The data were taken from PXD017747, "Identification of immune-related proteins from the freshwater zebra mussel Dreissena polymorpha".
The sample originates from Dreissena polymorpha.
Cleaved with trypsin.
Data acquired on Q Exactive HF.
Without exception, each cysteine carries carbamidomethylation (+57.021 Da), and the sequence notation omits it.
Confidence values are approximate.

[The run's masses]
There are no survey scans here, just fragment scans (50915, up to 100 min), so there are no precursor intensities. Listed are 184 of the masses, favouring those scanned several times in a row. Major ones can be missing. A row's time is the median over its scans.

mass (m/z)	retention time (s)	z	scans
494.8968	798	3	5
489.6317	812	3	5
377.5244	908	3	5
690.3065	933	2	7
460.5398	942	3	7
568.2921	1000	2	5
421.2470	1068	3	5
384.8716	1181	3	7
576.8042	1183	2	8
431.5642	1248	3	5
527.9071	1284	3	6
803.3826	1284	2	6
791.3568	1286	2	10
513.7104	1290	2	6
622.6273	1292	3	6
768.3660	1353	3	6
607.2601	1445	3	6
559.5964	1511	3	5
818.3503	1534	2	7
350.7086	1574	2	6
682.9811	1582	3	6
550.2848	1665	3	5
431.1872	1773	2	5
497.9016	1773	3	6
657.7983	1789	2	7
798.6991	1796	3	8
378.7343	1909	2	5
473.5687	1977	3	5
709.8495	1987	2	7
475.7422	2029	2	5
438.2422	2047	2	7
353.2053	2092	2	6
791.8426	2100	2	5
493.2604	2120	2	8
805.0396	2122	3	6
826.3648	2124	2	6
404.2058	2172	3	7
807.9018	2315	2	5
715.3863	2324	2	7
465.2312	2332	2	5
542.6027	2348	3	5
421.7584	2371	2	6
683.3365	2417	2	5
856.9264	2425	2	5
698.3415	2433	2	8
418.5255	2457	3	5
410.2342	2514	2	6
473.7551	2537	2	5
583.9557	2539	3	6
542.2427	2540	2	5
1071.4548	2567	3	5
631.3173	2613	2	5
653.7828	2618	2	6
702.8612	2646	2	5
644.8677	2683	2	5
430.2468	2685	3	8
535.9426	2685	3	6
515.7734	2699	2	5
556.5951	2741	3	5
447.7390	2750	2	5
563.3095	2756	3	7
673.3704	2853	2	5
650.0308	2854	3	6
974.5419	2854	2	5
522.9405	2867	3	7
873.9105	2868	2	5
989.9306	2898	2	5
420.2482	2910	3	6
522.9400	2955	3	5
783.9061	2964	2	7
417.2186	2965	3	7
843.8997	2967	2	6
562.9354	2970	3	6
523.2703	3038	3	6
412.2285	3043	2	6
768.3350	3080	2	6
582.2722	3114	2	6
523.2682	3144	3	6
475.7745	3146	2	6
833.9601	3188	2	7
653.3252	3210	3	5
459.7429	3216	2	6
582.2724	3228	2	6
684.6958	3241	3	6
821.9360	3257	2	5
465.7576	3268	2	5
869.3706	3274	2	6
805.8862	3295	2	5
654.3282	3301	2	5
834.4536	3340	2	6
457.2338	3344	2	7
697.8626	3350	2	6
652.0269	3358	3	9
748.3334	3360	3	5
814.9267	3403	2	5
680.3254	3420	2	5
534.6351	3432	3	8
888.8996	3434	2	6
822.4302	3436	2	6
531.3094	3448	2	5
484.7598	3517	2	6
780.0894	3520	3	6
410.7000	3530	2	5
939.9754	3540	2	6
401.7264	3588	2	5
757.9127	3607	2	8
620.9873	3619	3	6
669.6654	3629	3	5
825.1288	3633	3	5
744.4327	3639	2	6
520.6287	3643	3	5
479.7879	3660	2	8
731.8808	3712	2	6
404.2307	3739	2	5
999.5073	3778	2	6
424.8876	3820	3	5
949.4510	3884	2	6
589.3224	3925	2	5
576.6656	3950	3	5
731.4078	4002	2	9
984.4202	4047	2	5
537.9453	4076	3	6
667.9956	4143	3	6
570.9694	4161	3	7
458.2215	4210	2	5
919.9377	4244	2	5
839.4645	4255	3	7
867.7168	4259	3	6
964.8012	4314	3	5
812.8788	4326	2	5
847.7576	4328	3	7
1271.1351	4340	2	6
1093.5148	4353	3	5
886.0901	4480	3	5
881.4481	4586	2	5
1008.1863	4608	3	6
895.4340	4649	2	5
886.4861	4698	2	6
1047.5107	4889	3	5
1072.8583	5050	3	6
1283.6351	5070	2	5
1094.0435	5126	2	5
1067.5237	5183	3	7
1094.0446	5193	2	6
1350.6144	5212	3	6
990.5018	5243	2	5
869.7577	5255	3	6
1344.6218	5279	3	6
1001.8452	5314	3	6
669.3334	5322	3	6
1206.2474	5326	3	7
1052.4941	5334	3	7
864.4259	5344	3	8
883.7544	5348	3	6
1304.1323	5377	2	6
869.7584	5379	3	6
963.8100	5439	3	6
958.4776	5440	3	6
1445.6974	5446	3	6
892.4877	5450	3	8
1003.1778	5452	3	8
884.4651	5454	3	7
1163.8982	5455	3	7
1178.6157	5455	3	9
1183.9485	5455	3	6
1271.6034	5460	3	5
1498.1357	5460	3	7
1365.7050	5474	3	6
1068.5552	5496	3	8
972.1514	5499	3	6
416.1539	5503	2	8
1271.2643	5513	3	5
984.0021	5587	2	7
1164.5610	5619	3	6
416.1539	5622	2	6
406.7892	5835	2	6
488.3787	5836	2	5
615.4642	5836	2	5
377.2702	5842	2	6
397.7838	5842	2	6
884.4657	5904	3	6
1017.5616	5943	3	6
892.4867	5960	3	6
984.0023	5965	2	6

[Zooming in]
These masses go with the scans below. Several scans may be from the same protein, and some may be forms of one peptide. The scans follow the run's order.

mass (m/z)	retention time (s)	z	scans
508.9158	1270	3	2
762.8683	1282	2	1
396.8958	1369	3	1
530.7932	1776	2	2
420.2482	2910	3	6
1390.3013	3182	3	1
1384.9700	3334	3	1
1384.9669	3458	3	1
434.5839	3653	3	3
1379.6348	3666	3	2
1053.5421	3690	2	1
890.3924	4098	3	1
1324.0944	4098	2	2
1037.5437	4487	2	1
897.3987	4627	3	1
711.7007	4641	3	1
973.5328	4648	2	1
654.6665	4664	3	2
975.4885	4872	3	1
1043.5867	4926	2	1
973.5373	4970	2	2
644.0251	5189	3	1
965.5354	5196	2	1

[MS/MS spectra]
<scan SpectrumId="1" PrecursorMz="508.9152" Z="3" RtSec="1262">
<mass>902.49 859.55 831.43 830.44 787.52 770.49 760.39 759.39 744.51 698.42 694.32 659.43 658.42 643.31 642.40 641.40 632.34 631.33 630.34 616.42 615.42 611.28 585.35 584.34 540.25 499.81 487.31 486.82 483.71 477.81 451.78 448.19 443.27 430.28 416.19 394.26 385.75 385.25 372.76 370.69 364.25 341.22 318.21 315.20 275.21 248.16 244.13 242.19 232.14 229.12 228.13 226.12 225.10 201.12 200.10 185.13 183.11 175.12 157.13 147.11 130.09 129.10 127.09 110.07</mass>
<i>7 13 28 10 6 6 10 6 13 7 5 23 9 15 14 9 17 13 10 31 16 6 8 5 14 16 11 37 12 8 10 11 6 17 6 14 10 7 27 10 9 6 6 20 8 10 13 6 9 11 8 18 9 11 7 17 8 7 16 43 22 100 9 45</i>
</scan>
Shortlist:
  HSSVEAM[Oxidation]HAIMPAK, 0.95
From: Vitellogenin domain-containing protein (DPMN_192633, A0A9D4BFA6)
Explained peaks:
110.07 imm(H)
129.10 y1-H2O
130.09 y1-NH3
147.11 y1
201.12 y2-NH3
225.10 b2
315.20 y3
448.19 b8++
483.71 b9++
611.28 b6
694.32 b7-CH4SO

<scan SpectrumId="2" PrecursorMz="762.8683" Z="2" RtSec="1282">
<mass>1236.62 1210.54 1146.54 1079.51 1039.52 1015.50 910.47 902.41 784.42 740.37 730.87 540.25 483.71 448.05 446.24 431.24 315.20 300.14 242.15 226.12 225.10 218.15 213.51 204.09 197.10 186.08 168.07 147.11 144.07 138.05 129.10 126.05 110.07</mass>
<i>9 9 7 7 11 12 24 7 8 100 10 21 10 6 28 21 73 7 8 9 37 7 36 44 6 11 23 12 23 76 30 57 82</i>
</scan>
The same neutral mass as scan 1, at another charge and at about the same time. The peaks in common include scan 1's b2, b9++, y1 and y3.
Shortlist:
  HSSVEAM[Oxidation]HAIMPAK, 0.99
From: Vitellogenin domain-containing protein (DPMN_192633, A0A9D4BFA6)
Explained peaks:
110.07 imm(H)
129.10 y1-H2O
147.11 y1
197.10 a2
218.15 y2
225.10 b2
300.14 int. MPA
315.20 y3
446.24 y4
483.71 b9++
540.25 b5
730.87 prec-CH4SO++
1015.50 b10-CH4SO
1079.51 b10
1146.54 b11-CH4SO
1210.54 b11

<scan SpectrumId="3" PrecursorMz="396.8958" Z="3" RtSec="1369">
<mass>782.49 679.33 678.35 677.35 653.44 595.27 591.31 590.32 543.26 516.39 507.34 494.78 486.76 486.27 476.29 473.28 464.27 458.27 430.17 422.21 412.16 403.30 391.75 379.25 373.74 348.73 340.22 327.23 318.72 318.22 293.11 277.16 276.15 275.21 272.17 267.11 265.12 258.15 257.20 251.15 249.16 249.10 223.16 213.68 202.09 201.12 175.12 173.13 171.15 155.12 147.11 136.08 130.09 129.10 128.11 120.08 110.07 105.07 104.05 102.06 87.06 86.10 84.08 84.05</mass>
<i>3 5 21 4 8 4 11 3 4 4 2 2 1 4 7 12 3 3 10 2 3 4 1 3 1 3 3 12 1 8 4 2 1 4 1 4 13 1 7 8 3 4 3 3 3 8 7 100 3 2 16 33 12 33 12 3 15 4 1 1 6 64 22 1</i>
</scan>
Shortlist: none found

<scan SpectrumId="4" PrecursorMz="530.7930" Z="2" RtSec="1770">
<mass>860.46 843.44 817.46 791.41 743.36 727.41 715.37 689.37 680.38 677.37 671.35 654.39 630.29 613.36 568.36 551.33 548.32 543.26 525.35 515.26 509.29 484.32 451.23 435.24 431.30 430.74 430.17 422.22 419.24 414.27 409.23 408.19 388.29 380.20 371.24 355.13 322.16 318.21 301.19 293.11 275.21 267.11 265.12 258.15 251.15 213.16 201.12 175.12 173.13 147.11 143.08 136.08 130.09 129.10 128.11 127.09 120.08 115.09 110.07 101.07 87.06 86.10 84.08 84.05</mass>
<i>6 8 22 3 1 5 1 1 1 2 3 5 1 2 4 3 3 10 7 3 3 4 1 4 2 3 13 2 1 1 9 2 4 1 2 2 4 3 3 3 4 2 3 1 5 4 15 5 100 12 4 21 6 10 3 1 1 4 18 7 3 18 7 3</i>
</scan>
Shortlist:
  SIYEHLK[Carbamyl]K, 0.90
From: Vitellogenin domain-containing protein (DPMN_192633, A0A9D4BFA6)
Explained peaks:
84.05 imm(E-H2O)
84.08 imm(K-NH3)
86.10 imm(L/I)
110.07 imm(H)
129.10 y1-H2O
130.09 y1-NH3
136.08 imm(Y)
147.11 y1
173.13 a2
201.12 b2
251.15 int. HL
265.12 int. YE-CO
267.11 int. EH
293.11 int. YE
301.19 y2-NH3
318.21 y2
380.20 int. EHL
414.27 y3-NH3
422.22 y6-NH3++
430.17 int. YEH
430.74 y6++
431.30 y3
543.26 int. IYEH
551.33 y4-NH3
568.36 y4
630.29 b5
680.38 y5-NH3
743.36 b6
843.44 y6-NH3
860.46 y6

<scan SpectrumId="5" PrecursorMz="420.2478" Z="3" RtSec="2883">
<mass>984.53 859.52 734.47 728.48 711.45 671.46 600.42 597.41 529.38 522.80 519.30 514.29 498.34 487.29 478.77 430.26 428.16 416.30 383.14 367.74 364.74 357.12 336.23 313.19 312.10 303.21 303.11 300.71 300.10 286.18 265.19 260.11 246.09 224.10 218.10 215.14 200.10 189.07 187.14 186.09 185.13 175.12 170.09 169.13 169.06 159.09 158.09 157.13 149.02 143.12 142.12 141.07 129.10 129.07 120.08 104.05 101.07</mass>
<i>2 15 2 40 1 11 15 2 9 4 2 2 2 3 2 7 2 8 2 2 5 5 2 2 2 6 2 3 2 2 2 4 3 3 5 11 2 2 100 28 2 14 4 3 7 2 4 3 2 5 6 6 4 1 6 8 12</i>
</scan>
Shortlist:
  TIANMGAALIKR, 0.99
From: Vitellogenin domain-containing protein (DPMN_192633, A0A9D4BFA6)
Explained peaks:
101.07 int. GA-CO
104.05 imm(M)
129.07 int. GA
157.13 int. IA-CO
158.09 y1-NH3
175.12 y1
185.13 int. IA
186.09 int. AN
187.14 a2
189.07 int. MG
200.10 int. GAA
215.14 b2
218.10 int. NM-CO
246.09 int. NM
260.11 int. MGA
265.19 y4++
286.18 y2-NH3
300.71 y5++
303.11 int. NMG
303.21 y2
313.19 int. GAAL
336.23 y6++
364.74 y7++
416.30 y3
430.26 y8++
478.77 y9-NH3++
487.29 y9++
514.29 y10-NH3++
522.80 y10++
529.38 y4
600.42 y5
671.46 y6
711.45 y7-NH3
728.48 y7
859.52 y8

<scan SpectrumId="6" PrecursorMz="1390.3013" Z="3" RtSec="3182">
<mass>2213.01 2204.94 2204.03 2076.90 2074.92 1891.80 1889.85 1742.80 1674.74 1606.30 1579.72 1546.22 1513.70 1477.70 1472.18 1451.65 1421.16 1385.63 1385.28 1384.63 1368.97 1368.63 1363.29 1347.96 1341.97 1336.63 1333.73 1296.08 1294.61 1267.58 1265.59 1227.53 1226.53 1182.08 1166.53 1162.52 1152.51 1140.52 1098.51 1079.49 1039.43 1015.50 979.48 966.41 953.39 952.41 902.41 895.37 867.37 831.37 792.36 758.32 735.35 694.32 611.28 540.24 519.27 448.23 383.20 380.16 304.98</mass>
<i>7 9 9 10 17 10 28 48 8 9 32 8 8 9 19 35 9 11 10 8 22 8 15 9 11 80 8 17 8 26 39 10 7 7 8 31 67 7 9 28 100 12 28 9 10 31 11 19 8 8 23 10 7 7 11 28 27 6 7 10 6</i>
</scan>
Shortlist:
  HSSVEAM[Oxidation]HAIM[Oxidation]PAKDAEKENAFYQDALLSCGSEACLR, 0.99
From: Vitellogenin domain-containing protein (DPMN_192633, A0A9D4BFA6)
Explained peaks:
448.23 y3
519.27 y4
540.24 b5
611.28 b6
735.35 y6
758.32 b7
792.36 y7
831.37 b8-CH4SO
895.37 b8
902.41 b9-CH4SO
952.41 y8
966.41 b9
1015.50 b10-CH4SO
1039.43 y9
1079.49 b10
1140.52 b21++
1152.51 y10
1166.53 y20++
1226.53 b11
1227.53 b11 13C
1265.59 y11
1336.63 y12
1368.97 prec-CH4SO+++
1384.63 prec-NH3+++
1451.65 y13
1472.18 y26++
1579.72 y14
1742.80 y15
1889.85 y16
2074.92 y18

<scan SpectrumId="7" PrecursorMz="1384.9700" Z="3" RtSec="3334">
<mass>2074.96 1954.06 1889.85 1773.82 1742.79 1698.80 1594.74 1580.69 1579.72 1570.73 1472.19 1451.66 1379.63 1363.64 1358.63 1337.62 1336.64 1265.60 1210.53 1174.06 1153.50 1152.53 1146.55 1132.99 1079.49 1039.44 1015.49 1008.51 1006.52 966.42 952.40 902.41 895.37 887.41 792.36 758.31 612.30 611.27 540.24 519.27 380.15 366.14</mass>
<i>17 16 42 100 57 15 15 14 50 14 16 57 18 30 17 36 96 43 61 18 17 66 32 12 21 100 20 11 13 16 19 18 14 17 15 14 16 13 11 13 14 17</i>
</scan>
Compared with scan 6, the neutral mass is about 15.99 Da lighter. The peaks in common include scan 6's y11, y12, y13, y14, y15, y16, y18 and y26++. Moved by the same mass: scan 6's b11 to 1210.53.
Shortlist:
  HSSVEAM[Oxidation]HAIMPAKDAEKENAFYQDALLSCGSEACLR, 0.99
From: Vitellogenin domain-containing protein (DPMN_192633, A0A9D4BFA6)
Explained peaks:
519.27 y4
540.24 b5
611.27 b6
612.30 int. PAKDAE
758.31 b7
792.36 y7
895.37 b8
902.41 b17-H2O++
952.40 y8
966.42 b9
1015.49 b10-CH4SO
1039.44 y9
1079.49 b10
1152.53 y10
1210.53 b11
1265.60 y11
1336.64 y12
1363.64 prec-CH4SO+++
1379.63 y24-NH3++
1451.66 y13
1472.19 y26++
1579.72 y14
1742.79 y15
1889.85 y16
2074.96 y18

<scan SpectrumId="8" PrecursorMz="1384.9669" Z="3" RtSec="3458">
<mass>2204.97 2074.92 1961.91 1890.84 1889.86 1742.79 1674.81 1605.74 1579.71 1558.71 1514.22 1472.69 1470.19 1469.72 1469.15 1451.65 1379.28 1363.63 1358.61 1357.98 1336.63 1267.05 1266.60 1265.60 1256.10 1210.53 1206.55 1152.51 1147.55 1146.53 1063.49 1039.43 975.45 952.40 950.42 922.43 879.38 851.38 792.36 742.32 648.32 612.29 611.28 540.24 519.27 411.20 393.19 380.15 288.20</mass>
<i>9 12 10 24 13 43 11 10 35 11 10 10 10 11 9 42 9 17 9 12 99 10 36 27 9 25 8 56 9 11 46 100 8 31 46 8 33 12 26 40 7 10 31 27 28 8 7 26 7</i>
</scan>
The same precursor as scan 7, but 2 min later. A modification may sit on another residue here, which would move the fragments between the two sites. Recurring here: scan 7's y10, y11, y12, y13, y14, y15, y16 and y18.
Shortlist:
  HSSVEAMHAIM[Oxidation]PAKDAEKENAFYQDALLSCGSEACLR, 0.99
From: Vitellogenin domain-containing protein (DPMN_192633, A0A9D4BFA6)
Explained peaks:
288.20 y2
393.19 b4-H2O
411.20 b4
519.27 y4
540.24 b5
611.28 b6
648.32 y5
742.32 b7
792.36 y7
851.38 a8
879.38 b8
950.42 b9
952.40 y8
975.45 b18++
1039.43 y9
1063.49 b10
1146.53 b11-CH4SO
1152.51 y10
1210.53 b11
1265.60 y11
1266.60 y22++
1336.63 y12
1363.63 prec-CH4SO+++
1379.28 prec-NH3+++
1451.65 y13
1579.71 y14
1742.79 y15
1889.86 y16
2074.92 y18

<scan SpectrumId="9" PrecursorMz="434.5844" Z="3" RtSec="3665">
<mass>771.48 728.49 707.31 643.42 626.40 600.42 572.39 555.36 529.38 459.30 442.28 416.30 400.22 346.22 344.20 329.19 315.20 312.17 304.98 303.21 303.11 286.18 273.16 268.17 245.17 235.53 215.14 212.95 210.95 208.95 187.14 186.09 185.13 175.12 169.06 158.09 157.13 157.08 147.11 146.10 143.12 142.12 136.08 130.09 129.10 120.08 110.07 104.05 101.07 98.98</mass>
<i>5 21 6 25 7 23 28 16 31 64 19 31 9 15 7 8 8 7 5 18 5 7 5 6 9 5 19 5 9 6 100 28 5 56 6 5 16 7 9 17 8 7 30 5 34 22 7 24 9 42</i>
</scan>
Relative to scan 5, the neutral mass is about 43.01 Da heavier. Shared peaks include that scan's b2 and y1. Moved by the same mass: scan 5's y2 to 346.22, y3 to 459.30, y4 to 572.39, y5 to 643.42, y7 to 771.48.
Shortlist:
  TIANMGAALIK[Carbamyl]R, 0.90
From: Vitellogenin domain-containing protein (DPMN_192633, A0A9D4BFA6)
Explained peaks:
104.05 imm(M)
157.13 int. IA-CO
158.09 y1-NH3
175.12 y1
185.13 int. IA
186.09 int. AN
187.14 a2
215.14 b2
268.17 b3-H2O
303.11 int. NMG
329.19 y2-NH3
346.22 y2
400.22 b4
442.28 y3-NH3
459.30 y3
555.36 y4-NH3
572.39 y4
626.40 y5-NH3
643.42 y5
771.48 y7

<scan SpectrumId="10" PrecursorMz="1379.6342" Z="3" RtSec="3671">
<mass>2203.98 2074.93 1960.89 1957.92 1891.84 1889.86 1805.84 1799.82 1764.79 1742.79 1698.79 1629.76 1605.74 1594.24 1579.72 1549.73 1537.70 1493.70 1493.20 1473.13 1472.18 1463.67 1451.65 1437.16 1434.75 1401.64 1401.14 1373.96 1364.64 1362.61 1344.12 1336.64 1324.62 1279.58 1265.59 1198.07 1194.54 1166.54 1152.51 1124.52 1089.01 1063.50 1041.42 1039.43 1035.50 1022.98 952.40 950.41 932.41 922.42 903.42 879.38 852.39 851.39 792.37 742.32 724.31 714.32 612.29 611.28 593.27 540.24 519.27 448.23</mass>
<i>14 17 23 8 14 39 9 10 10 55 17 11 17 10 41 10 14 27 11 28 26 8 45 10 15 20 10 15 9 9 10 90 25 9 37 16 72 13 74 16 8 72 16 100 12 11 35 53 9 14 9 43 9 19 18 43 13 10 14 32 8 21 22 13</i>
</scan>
Against scan 8, the neutral mass is about 16.00 Da lighter. Shared peaks include that scan's y10, y11, y12, y13, y14, y15, y16 and y18. Moved by the same mass: scan 8's b11 to 1194.54.
Shortlist:
  HSSVEAMHAIMPAKDAEKENAFYQDALLSCGSEACLR, 0.99
From: Vitellogenin domain-containing protein (DPMN_192633, A0A9D4BFA6)
Explained peaks:
448.23 y3
519.27 y4
540.24 b5
593.27 b6-H2O
611.28 b6
714.32 a7
724.31 b7-H2O
742.32 b7
792.37 y7
879.38 b8
903.42 b17++
922.42 a9
932.41 b9-H2O
950.41 b9
952.40 y8
1022.98 b19-H2O++
1035.50 a10
1039.43 y9
1063.50 b10
1089.01 b20++
1124.52 b21++
1152.51 y10
1166.54 y20++
1194.54 b11
1198.07 b22++
1265.59 y11
1279.58 b23++
1336.64 y12
1362.61 b13
1373.96 prec-NH3+++
1401.14 b25++
1401.64 b25++ 13C
1451.65 y13
1463.67 y26-NH3++
1472.18 y26++
1493.20 b27++
1493.70 b27++ 13C
1537.70 y27++
1549.73 b28++
1579.72 y14
1594.24 y28++
1605.74 b15
1629.76 y29++
1742.79 y15
1805.84 b17
1889.86 y16
1960.89 y17
2074.93 y18
2203.98 y19

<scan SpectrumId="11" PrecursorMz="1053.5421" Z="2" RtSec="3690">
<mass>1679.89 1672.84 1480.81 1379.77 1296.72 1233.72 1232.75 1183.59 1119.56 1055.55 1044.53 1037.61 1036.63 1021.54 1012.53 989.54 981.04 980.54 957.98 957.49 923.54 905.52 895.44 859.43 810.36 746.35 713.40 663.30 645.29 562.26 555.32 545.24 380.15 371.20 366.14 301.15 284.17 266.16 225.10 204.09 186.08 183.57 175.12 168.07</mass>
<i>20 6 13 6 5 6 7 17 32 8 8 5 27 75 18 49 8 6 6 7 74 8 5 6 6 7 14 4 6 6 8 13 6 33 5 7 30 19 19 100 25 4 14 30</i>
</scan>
Shortlist:
  KGDFNTM[Oxidation]LM[Oxidation]LPLGTALSHK, 0.99
From: Vitellogenin domain-containing protein (DPMN_192633, A0A9D4BFA6)
Explained peaks:
266.16 y2-H2O
284.17 y2
301.15 b3
371.20 y3
545.24 b5-NH3
555.32 y5
562.26 b5
645.29 b6-H2O
663.30 b6
713.40 y7
746.35 b7-CH4SO
810.36 b7
859.43 b16-H2O++
905.52 y9-H2O
923.54 y9
1021.54 prec-CH4SO++
1036.63 y10
1044.53 prec-H2O++
1119.56 b10-CH4SO
1296.72 y12
1379.77 y13-CH4SO

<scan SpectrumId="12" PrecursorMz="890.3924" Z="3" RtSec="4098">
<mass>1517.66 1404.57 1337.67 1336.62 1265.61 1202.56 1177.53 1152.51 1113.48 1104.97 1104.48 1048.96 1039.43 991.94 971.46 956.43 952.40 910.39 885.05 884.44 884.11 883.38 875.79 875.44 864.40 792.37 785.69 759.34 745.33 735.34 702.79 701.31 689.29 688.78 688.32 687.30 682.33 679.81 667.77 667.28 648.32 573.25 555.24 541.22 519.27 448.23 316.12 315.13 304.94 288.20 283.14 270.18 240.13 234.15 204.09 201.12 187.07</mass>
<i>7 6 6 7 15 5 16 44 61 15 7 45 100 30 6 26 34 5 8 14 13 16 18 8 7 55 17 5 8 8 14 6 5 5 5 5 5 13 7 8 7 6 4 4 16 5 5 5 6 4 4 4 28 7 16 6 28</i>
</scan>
Against scan 10, the neutral mass is about 1467.73 Da lighter. Recurring here: that scan's y3, y4, y7, y8, y9, y10, y11 and y12. Shifted by that mass, divided by the ion's charge: that scan's b25++ to 667.28 (b11++ here), b27++ to 759.34 (b13++ here).
Shortlist:
  DAEKENAFYQDALLSCGSEACLR, carrying a sodium ion in place of a proton (+21.982 Da) at an undetermined site, 0.90
From: Vitellogenin domain-containing protein (DPMN_192633, A0A9D4BFA6)
Explained peaks:
187.07 b2
201.12 int. LS
288.20 y2
315.13 int. ENA
316.12 b3
448.23 y3
519.27 y4
555.24 b5-H2O
573.25 b5
648.32 y5
667.28 b11++
687.30 b6
702.79 b12++
735.34 y6
759.34 b13++
792.37 y7
952.40 y8
956.43 y16++
991.94 y17++
1039.43 y9
1048.96 y18++
1104.48 y19-H2O++
1104.97 y19-NH3++
1113.48 y19++
1152.51 y10
1177.53 y20++
1265.61 y11
1336.62 y12
1404.57 b12
1517.66 b13

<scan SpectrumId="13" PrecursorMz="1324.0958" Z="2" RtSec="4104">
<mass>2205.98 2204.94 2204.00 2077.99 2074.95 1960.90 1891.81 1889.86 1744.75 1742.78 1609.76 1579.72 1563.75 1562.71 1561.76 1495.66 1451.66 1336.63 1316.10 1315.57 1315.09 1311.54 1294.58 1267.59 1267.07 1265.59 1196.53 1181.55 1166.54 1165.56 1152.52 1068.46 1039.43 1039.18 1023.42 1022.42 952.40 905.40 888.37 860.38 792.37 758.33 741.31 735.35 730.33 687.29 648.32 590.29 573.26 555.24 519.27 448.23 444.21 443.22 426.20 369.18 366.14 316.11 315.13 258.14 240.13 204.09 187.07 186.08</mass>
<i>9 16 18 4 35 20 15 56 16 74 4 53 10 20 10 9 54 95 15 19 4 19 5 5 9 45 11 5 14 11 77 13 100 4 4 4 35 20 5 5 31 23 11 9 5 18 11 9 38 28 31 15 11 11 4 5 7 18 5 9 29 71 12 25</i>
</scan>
Against scan 12, the neutral mass is about 21.98 Da lighter. Shared peaks include scan 12's y5, y6, y7, y8, y9, y10, y11 and y12. Moved by the same mass, divided by the ion's charge: scan 12's b13 to 1495.66, y20++ to 1166.54.
Shortlist:
  DAEKENAFYQDALLSCGSEACLR, 0.99
From: Vitellogenin domain-containing protein (DPMN_192633, A0A9D4BFA6)
Explained peaks:
187.07 b2
240.13 int. EK-H2O
258.14 int. EK
315.13 int. ENA
316.11 b3
426.20 b4-H2O
443.22 int. KENA
444.21 b4
448.23 y3
519.27 y4
555.24 b5-H2O
573.26 b5
648.32 y5
687.29 b6
735.35 y6
741.31 b7-NH3
758.33 b7
792.37 y7
888.37 b8-NH3
905.40 b8
952.40 y8
1039.43 y9
1068.46 b9
1152.52 y10
1166.54 y20++
1196.53 b10
1265.59 y11
1311.54 b11
1315.09 prec-H2O++
1315.57 prec-NH3++
1336.63 y12
1451.66 y13
1495.66 b13
1562.71 y14-NH3
1579.72 y14
1742.78 y15
1889.86 y16
1960.90 y17
2074.95 y18
2204.00 y19

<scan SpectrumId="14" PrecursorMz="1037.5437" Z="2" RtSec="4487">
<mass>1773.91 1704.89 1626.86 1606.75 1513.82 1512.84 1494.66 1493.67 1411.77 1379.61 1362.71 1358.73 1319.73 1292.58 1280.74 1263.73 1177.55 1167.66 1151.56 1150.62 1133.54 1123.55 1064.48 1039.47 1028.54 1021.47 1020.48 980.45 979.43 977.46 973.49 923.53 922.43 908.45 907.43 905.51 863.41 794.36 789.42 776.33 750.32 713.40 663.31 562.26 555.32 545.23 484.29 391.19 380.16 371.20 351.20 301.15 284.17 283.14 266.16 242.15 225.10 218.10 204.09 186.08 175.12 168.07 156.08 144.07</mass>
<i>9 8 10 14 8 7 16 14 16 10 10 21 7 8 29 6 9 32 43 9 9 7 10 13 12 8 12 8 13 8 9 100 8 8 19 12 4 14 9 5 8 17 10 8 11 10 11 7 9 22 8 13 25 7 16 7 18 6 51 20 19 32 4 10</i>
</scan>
Relative to scan 11, this peptide measures about 32.00 Da lighter. Recurring here: scan 11's b3, b5, b6, y2, y3, y5, y7 and y9.
Shortlist:
  KGDFNTMLMLPLGTALSHK, 0.99
From: Vitellogenin domain-containing protein (DPMN_192633, A0A9D4BFA6)
Explained peaks:
225.10 int. SH
266.16 y2-H2O
283.14 b3-H2O
284.17 y2
301.15 b3
371.20 y3
484.29 y4
545.23 b5-NH3
555.32 y5
562.26 b5
663.31 b6
713.40 y7
776.33 b7-H2O
794.36 b7
905.51 y9-H2O
907.43 b8
923.53 y9
973.49 y18++
1020.48 b9-H2O
1028.54 prec-H2O++
1133.54 b10-H2O
1150.62 y11-NH3
1151.56 b10
1167.66 y11
1263.73 y12-NH3
1280.74 y12
1411.77 y13
1512.84 y14
1626.86 y15

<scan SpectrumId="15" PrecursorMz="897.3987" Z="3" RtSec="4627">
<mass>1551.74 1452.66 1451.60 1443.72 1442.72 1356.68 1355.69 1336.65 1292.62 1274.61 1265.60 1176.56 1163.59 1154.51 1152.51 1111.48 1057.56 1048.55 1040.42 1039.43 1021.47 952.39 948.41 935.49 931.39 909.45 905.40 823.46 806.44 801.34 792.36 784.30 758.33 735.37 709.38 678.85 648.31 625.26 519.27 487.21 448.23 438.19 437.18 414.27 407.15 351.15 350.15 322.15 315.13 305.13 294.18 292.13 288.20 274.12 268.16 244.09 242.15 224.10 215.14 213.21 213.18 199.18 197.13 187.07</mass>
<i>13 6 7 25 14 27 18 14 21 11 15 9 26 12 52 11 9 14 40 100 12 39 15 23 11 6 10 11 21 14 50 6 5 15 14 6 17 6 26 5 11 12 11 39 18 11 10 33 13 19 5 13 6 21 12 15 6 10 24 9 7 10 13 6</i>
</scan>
Relative to scan 13, this peptide measures about 43.00 Da heavier. The peaks in common include scan 13's y4, y5, y7, y8, y9, y10, y11 and y12. Moved by the same mass: that scan's b4 to 487.21, b8 to 948.41, b9 to 1111.48.
Shortlist:
  DAEK[Carbamyl]ENAFYQDALLSCGSEACLR, 0.90
From: Vitellogenin domain-containing protein (DPMN_192633, A0A9D4BFA6)
Explained peaks:
187.07 b2
288.20 y2
315.13 int. ENA
407.15 int. YQD
448.23 y3
487.21 b4
519.27 y4
648.31 y5
784.30 b7-NH3
792.36 y7
801.34 b7
931.39 b8-NH3
948.41 b8
952.39 y8
1039.43 y9
1111.48 b9
1152.51 y10
1265.60 y11
1336.65 y12

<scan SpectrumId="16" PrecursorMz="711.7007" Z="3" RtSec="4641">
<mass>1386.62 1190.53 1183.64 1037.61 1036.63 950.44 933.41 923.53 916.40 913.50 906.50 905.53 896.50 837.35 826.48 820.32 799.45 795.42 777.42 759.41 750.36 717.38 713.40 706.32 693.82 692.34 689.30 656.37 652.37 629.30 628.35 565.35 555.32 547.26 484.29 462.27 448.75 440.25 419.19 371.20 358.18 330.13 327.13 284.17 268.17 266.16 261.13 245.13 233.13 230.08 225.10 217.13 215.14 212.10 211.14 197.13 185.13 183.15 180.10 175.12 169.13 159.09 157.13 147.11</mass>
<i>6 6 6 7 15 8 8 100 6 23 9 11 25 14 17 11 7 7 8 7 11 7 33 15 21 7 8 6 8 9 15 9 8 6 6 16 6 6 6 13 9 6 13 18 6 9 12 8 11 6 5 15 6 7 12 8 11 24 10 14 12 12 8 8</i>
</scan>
Against scan 11, the neutral mass is about 27.01 Da heavier. Shared peaks include that scan's y2, y3, y5, y7, y9 and y10.
Shortlist:
  [Carbamyl]-KGDFNTMLM[Oxidation]LPLGTALSHK, 0.90
From: Vitellogenin domain-containing protein (DPMN_192633, A0A9D4BFA6)
Explained peaks:
147.11 y1
157.13 int. AL-CO
183.15 int. LP-CO
185.13 int. AL
211.14 int. LP
212.10 b2-NH3
225.10 int. SH
233.13 int. LM[Oxidation]-CO
261.13 int. LM[Oxidation]
266.16 y2-H2O
268.17 int. PLG
284.17 y2
327.13 b3-NH3
358.18 int. M[Oxidation]LP
371.20 y3
419.19 b7++
440.25 int. PLGTA
462.27 y9++
484.29 y4
555.32 y5
656.37 y6
689.30 b6-NH3
706.32 b6
713.40 y7
820.32 b7-NH3
826.48 y8
837.35 b7
905.53 y9-H2O
906.50 y9-NH3
923.53 y9
933.41 b8-NH3
950.44 b8
1036.63 y10
1183.64 y11

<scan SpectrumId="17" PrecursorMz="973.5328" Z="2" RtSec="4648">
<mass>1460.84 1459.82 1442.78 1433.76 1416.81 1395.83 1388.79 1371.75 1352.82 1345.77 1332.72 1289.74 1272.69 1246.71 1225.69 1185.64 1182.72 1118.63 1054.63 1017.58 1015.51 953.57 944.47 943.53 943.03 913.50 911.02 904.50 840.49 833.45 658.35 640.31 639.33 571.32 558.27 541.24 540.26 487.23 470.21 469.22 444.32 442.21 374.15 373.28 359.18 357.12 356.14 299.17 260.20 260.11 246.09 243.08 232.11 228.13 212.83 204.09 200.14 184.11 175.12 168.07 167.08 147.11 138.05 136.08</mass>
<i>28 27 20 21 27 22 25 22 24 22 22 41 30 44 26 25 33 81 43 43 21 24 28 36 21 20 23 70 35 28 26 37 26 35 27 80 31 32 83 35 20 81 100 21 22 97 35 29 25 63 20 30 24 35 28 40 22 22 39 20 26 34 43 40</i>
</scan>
Shortlist:
  QMNIAVK[Carbamyl]TIANM[Oxidation]GAALIK, 0.90
From: Vitellogenin domain-containing protein (DPMN_192633, A0A9D4BFA6)
Explained peaks:
147.11 y1
200.14 int. NI-CO
228.13 int. NI
232.11 a2
243.08 b2-NH3
246.09 int. MN
260.11 b2
260.20 y2
299.17 int. NIA
356.14 b3-H2O
357.12 b3-NH3
359.18 int. MNI
373.28 y3
374.15 b3
444.32 y4
469.22 b4-H2O
470.21 b4-NH3
487.23 b4
540.26 b5-H2O
541.24 b5-NH3
558.27 b5
639.33 b6-H2O
640.31 b6-NH3
833.45 y8
840.49 y9-CH4SO
904.50 y9
953.57 y10-CH4SO
1017.58 y10
1054.63 y11-CH4SO
1118.63 y11
1272.69 y12-NH3
1289.74 y12
1371.75 y13-NH3
1388.79 y13
1395.83 y14-CH4SO
1442.78 y14-NH3
1459.82 y14
1460.84 y14 13C

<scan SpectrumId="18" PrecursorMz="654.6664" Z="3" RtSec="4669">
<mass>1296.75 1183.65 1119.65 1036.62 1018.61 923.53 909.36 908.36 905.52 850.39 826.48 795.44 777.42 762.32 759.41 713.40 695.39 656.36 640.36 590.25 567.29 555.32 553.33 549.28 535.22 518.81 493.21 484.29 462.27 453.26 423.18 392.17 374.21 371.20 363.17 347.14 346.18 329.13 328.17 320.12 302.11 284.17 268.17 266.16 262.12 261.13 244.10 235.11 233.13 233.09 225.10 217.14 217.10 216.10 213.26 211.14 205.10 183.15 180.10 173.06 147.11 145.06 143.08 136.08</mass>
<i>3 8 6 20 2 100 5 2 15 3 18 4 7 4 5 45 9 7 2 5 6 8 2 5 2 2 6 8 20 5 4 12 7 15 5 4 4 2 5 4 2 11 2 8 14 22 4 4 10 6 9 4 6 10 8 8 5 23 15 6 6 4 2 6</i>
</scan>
Relative to scan 11, the neutral mass is about 144.09 Da lighter. Shared peaks include that scan's y2, y3, y5, y7, y9 and y10.
Shortlist:
  GDFNTMLM[Oxidation]LPLGTALSHK, 0.95
From: Vitellogenin domain-containing protein (DPMN_192633, A0A9D4BFA6)
Explained peaks:
145.06 a2
147.11 y1
173.06 b2
183.15 int. LP-CO
205.10 int. TM-CO
211.14 int. LP
216.10 int. NT
225.10 int. SH
233.09 int. TM
233.13 int. LM[Oxidation]-CO
261.13 int. LM[Oxidation]
262.12 int. FN
266.16 y2-H2O
268.17 int. PLG
284.17 y2
302.11 b3-H2O
320.12 b3
328.17 int. TML-H2O
329.13 int. NTM-H2O
346.18 int. TML
347.14 int. NTM
363.17 int. FNT
371.20 y3
374.21 int. LM[Oxidation]L
392.17 int. MLM[Oxidation]
453.26 y9-H2O++
462.27 y9++
484.29 y4
518.81 y10++
535.22 b5
553.33 int. PLGTAL
555.32 y5
640.36 y12-NH3++
656.36 y6
695.39 y7-H2O
713.40 y7
762.32 b7-NH3
826.48 y8
905.52 y9-H2O
908.36 b8-H2O
909.36 b8-NH3
923.53 y9
1018.61 y10-H2O
1036.62 y10
1119.65 y11-CH4SO
1183.65 y11
1296.75 y12

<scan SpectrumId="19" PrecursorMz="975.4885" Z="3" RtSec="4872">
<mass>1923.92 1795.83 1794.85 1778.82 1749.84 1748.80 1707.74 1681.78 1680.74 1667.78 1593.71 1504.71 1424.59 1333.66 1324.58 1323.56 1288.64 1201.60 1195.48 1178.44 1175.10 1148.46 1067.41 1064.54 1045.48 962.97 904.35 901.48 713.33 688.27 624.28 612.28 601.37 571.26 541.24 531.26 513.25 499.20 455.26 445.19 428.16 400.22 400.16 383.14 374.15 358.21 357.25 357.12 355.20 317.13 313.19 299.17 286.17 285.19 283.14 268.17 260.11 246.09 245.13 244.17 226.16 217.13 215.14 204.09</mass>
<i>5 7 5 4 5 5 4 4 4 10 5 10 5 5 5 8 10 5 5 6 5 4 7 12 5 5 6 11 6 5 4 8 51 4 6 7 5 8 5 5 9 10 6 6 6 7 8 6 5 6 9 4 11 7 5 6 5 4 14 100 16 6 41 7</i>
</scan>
Shortlist:
  TIANM[Oxidation]GAALIKRYTDSHYGQDPFIPK via the M+1 peak, 0.55
  TIAN[Deamidated]M[Oxidation]GAALIKRYTDSHYGQDPFIPK, 0.30
From: Vitellogenin domain-containing protein (DPMN_192633, A0A9D4BFA6)
Explained peaks, taking the likeliest candidate:
215.14 b2
217.13 int. PF-CO
226.16 y2-H2O
244.17 y2
245.13 int. PF
268.17 b3-H2O
286.17 b3
299.17 int. IAN
313.19 int. GAAL
357.25 y3
358.21 int. PFI
400.22 b4
445.19 int. SHYG
601.37 y5
901.48 y8
1064.54 y9
1201.60 y10
1288.64 y11
1504.71 y13
1667.78 y14

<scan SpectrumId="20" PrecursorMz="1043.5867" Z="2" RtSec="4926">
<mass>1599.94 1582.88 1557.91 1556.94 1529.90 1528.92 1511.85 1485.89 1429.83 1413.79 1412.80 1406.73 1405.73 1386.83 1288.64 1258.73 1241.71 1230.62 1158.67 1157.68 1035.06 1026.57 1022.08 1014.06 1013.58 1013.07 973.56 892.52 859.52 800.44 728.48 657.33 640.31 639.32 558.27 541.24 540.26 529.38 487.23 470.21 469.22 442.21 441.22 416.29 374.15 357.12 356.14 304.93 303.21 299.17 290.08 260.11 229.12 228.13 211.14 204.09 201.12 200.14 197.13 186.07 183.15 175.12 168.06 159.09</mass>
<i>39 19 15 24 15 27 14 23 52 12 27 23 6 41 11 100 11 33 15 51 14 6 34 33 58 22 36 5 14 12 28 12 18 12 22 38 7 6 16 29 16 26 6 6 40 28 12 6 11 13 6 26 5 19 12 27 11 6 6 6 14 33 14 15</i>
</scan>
Against scan 17, this peptide measures about 140.11 Da heavier. Recurring here: that scan's b2, b3, b4 and b5. Shifted by that mass: that scan's y8 to 973.56 (y9 here), y10 to 1157.68 (y11 here), y11 to 1258.73 (y12 here), y12 to 1429.83 (y13 here), y14 to 1599.94 (y15 here).
Shortlist:
  QMNIAVK[Carbamyl]TIANMGAALIKR, 0.90
From: Vitellogenin domain-containing protein (DPMN_192633, A0A9D4BFA6)
Explained peaks:
175.12 y1
200.14 int. NI-CO
228.13 int. NI
260.11 b2
299.17 int. NIA
303.21 y2
356.14 b3-H2O
357.12 b3-NH3
374.15 b3
416.29 y3
469.22 b4-H2O
470.21 b4-NH3
487.23 b4
529.38 y4
540.26 b5-H2O
541.24 b5-NH3
558.27 b5
639.32 b6-H2O
640.31 b6-NH3
657.33 b6
728.48 y7
859.52 y8
973.56 y9
1035.06 prec-NH3++
1157.68 y11
1241.71 y12-NH3
1258.73 y12
1412.80 y13-NH3
1429.83 y13
1511.85 y14-NH3
1582.88 y15-NH3
1599.94 y15

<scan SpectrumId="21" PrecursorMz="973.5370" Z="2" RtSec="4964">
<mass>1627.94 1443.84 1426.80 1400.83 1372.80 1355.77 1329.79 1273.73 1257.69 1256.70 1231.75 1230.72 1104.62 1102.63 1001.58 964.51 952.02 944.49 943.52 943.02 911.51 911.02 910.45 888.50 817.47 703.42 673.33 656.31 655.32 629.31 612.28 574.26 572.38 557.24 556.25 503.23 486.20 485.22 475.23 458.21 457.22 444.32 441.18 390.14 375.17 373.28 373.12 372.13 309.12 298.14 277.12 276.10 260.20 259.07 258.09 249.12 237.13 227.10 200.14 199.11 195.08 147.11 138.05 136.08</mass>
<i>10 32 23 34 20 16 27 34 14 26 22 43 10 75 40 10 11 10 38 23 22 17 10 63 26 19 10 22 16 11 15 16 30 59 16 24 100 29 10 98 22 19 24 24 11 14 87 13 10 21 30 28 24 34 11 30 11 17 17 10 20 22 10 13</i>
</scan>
The same precursor as scan 17, but 5 min later. A modification may sit on another residue here, which would move the fragments between the two sites. The peaks in common include that scan's y1, y2, y3 and y4.
Shortlist:
  QM[Oxidation]NIAVK[Carbamyl]TIANMGAALIK, 0.90
From: Vitellogenin domain-containing protein (DPMN_192633, A0A9D4BFA6)
Explained peaks:
147.11 y1
258.09 b2-H2O
259.07 b2-NH3
260.20 y2
276.10 b2
372.13 b3-H2O
373.12 b3-NH3
373.28 y3
375.17 int. M[Oxidation]NI
390.14 b3
444.32 y4
475.23 a4
485.22 b4-H2O
486.20 b4-NH3
503.23 b4
556.25 b5-H2O
557.24 b5-NH3
572.38 y6
574.26 b5
655.32 b6-H2O
656.31 b6-NH3
673.33 b6
703.42 y7
817.47 y8
888.50 y9
964.51 prec-H2O++
1001.58 y10
1102.63 y11
1256.70 y12-NH3
1273.73 y12
1355.77 y13-NH3
1372.80 y13
1426.80 y14-NH3
1443.84 y14

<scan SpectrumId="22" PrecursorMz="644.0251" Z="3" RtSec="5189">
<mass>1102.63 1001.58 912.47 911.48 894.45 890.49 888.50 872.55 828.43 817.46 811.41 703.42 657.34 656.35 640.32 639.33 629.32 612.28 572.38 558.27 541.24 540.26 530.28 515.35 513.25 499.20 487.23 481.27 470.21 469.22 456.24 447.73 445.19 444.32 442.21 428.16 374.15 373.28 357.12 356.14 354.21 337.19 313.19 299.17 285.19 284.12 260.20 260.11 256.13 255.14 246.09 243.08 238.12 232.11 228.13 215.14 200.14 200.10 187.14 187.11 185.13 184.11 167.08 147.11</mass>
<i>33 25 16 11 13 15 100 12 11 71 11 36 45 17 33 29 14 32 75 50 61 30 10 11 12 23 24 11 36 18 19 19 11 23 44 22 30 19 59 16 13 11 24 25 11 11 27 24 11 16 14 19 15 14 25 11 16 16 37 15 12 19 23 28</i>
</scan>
Shortlist: none found

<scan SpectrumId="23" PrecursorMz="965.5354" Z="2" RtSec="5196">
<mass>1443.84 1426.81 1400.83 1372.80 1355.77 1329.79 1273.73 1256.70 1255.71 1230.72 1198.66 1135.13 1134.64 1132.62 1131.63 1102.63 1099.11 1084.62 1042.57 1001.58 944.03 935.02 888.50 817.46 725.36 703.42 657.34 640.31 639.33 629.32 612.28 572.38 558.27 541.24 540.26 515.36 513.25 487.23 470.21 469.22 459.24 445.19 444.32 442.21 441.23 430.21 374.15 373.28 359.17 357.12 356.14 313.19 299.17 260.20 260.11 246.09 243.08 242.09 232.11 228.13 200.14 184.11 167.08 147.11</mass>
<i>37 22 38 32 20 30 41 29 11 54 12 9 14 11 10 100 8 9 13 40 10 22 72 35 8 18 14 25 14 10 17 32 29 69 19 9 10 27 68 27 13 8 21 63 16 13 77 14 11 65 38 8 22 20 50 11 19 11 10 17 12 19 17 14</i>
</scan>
Compared with scan 17, this peptide measures about 15.99 Da lighter. The peaks in common include scan 17's b2, b3, b4, b5, y1, y2, y3 and y4. Moved by the same mass: scan 17's y8 to 817.46, y9 to 888.50, y10 to 1001.58, y11 to 1102.63, y12 to 1273.73.
Shortlist:
  QMNIAVK[Carbamyl]TIANMGAALIK, 0.90
From: Vitellogenin domain-containing protein (DPMN_192633, A0A9D4BFA6)
Explained peaks:
147.11 y1
200.14 int. NI-CO
228.13 int. NI
232.11 a2
242.09 b2-H2O
243.08 b2-NH3
246.09 int. MN
260.11 b2
260.20 y2
299.17 int. NIA
313.19 int. GAAL
356.14 b3-H2O
357.12 b3-NH3
359.17 int. MNI
373.28 y3
374.15 b3
430.21 int. MNIA
444.32 y4
459.24 a4
469.22 b4-H2O
470.21 b4-NH3
487.23 b4
515.36 y5
540.26 b5-H2O
541.24 b5-NH3
558.27 b5
572.38 y6
639.33 b6-H2O
640.31 b6-NH3
657.34 b6
703.42 y7
817.46 y8
888.50 y9
1001.58 y10
1042.57 b9
1084.62 y11-H2O
1102.63 y11
1255.71 y12-H2O
1256.70 y12-NH3
1273.73 y12
1355.77 y13-NH3
1372.80 y13
1426.81 y14-NH3
1443.84 y14

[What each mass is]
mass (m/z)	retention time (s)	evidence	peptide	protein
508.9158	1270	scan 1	HSSVEAM[Oxidation]HAIMPAK	Vitellogenin domain-containing protein (A0A9D4BFA6)
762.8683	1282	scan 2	HSSVEAM[Oxidation]HAIMPAK	Vitellogenin domain-containing protein (A0A9D4BFA6)
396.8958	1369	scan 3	no label	-
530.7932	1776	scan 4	SIYEHLK[Carbamyl]K	Vitellogenin domain-containing protein (A0A9D4BFA6)
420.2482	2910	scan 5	TIANMGAALIKR	Vitellogenin domain-containing protein (A0A9D4BFA6)
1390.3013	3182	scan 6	HSSVEAM[Oxidation]HAIM[Oxidation]PAKDAEKENAFYQDALLSCGSEACLR	Vitellogenin domain-containing protein (A0A9D4BFA6)
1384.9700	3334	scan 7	HSSVEAM[Oxidation]HAIMPAKDAEKENAFYQDALLSCGSEACLR	Vitellogenin domain-containing protein (A0A9D4BFA6)
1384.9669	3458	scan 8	HSSVEAMHAIM[Oxidation]PAKDAEKENAFYQDALLSCGSEACLR	Vitellogenin domain-containing protein (A0A9D4BFA6)
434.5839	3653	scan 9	TIANMGAALIK[Carbamyl]R	Vitellogenin domain-containing protein (A0A9D4BFA6)
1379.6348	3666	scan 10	HSSVEAMHAIMPAKDAEKENAFYQDALLSCGSEACLR	Vitellogenin domain-containing protein (A0A9D4BFA6)
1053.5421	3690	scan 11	KGDFNTM[Oxidation]LM[Oxidation]LPLGTALSHK	Vitellogenin domain-containing protein (A0A9D4BFA6)
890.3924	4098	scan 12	DAEKENAFYQDALLSCGSEACLR with a sodium ion in place of a proton (+21.982 Da) (unlocalised)	Vitellogenin domain-containing protein (A0A9D4BFA6)
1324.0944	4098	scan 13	DAEKENAFYQDALLSCGSEACLR	Vitellogenin domain-containing protein (A0A9D4BFA6)
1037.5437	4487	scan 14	KGDFNTMLMLPLGTALSHK	Vitellogenin domain-containing protein (A0A9D4BFA6)
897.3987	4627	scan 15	DAEK[Carbamyl]ENAFYQDALLSCGSEACLR	Vitellogenin domain-containing protein (A0A9D4BFA6)
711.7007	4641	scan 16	[Carbamyl]-KGDFNTMLM[Oxidation]LPLGTALSHK	Vitellogenin domain-containing protein (A0A9D4BFA6)
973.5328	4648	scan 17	QMNIAVK[Carbamyl]TIANM[Oxidation]GAALIK	Vitellogenin domain-containing protein (A0A9D4BFA6)
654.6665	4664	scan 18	GDFNTMLM[Oxidation]LPLGTALSHK	Vitellogenin domain-containing protein (A0A9D4BFA6)
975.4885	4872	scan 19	TIANM[Oxidation]GAALIKRYTDSHYGQDPFIPK via the M+1 peak (uncertain)	Vitellogenin domain-containing protein (A0A9D4BFA6)
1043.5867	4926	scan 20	QMNIAVK[Carbamyl]TIANMGAALIKR	Vitellogenin domain-containing protein (A0A9D4BFA6)
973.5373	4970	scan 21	QM[Oxidation]NIAVK[Carbamyl]TIANMGAALIK	Vitellogenin domain-containing protein (A0A9D4BFA6)
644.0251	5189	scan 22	no label	-
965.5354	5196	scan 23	QMNIAVK[Carbamyl]TIANMGAALIK	Vitellogenin domain-containing protein (A0A9D4BFA6)

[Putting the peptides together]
- Scans 1, 2, 4, 5, 6, 7, 8, 9, 10, 11, 12, 13, 14, 15, 16, 17, 18, 19, 20, 21 and 23: 10 peptides of Vitellogenin domain-containing protein (DPMN_192633, A0A9D4BFA6). These scans cover residues 372-408, 444-470 and 510-542 of its 1555 residues.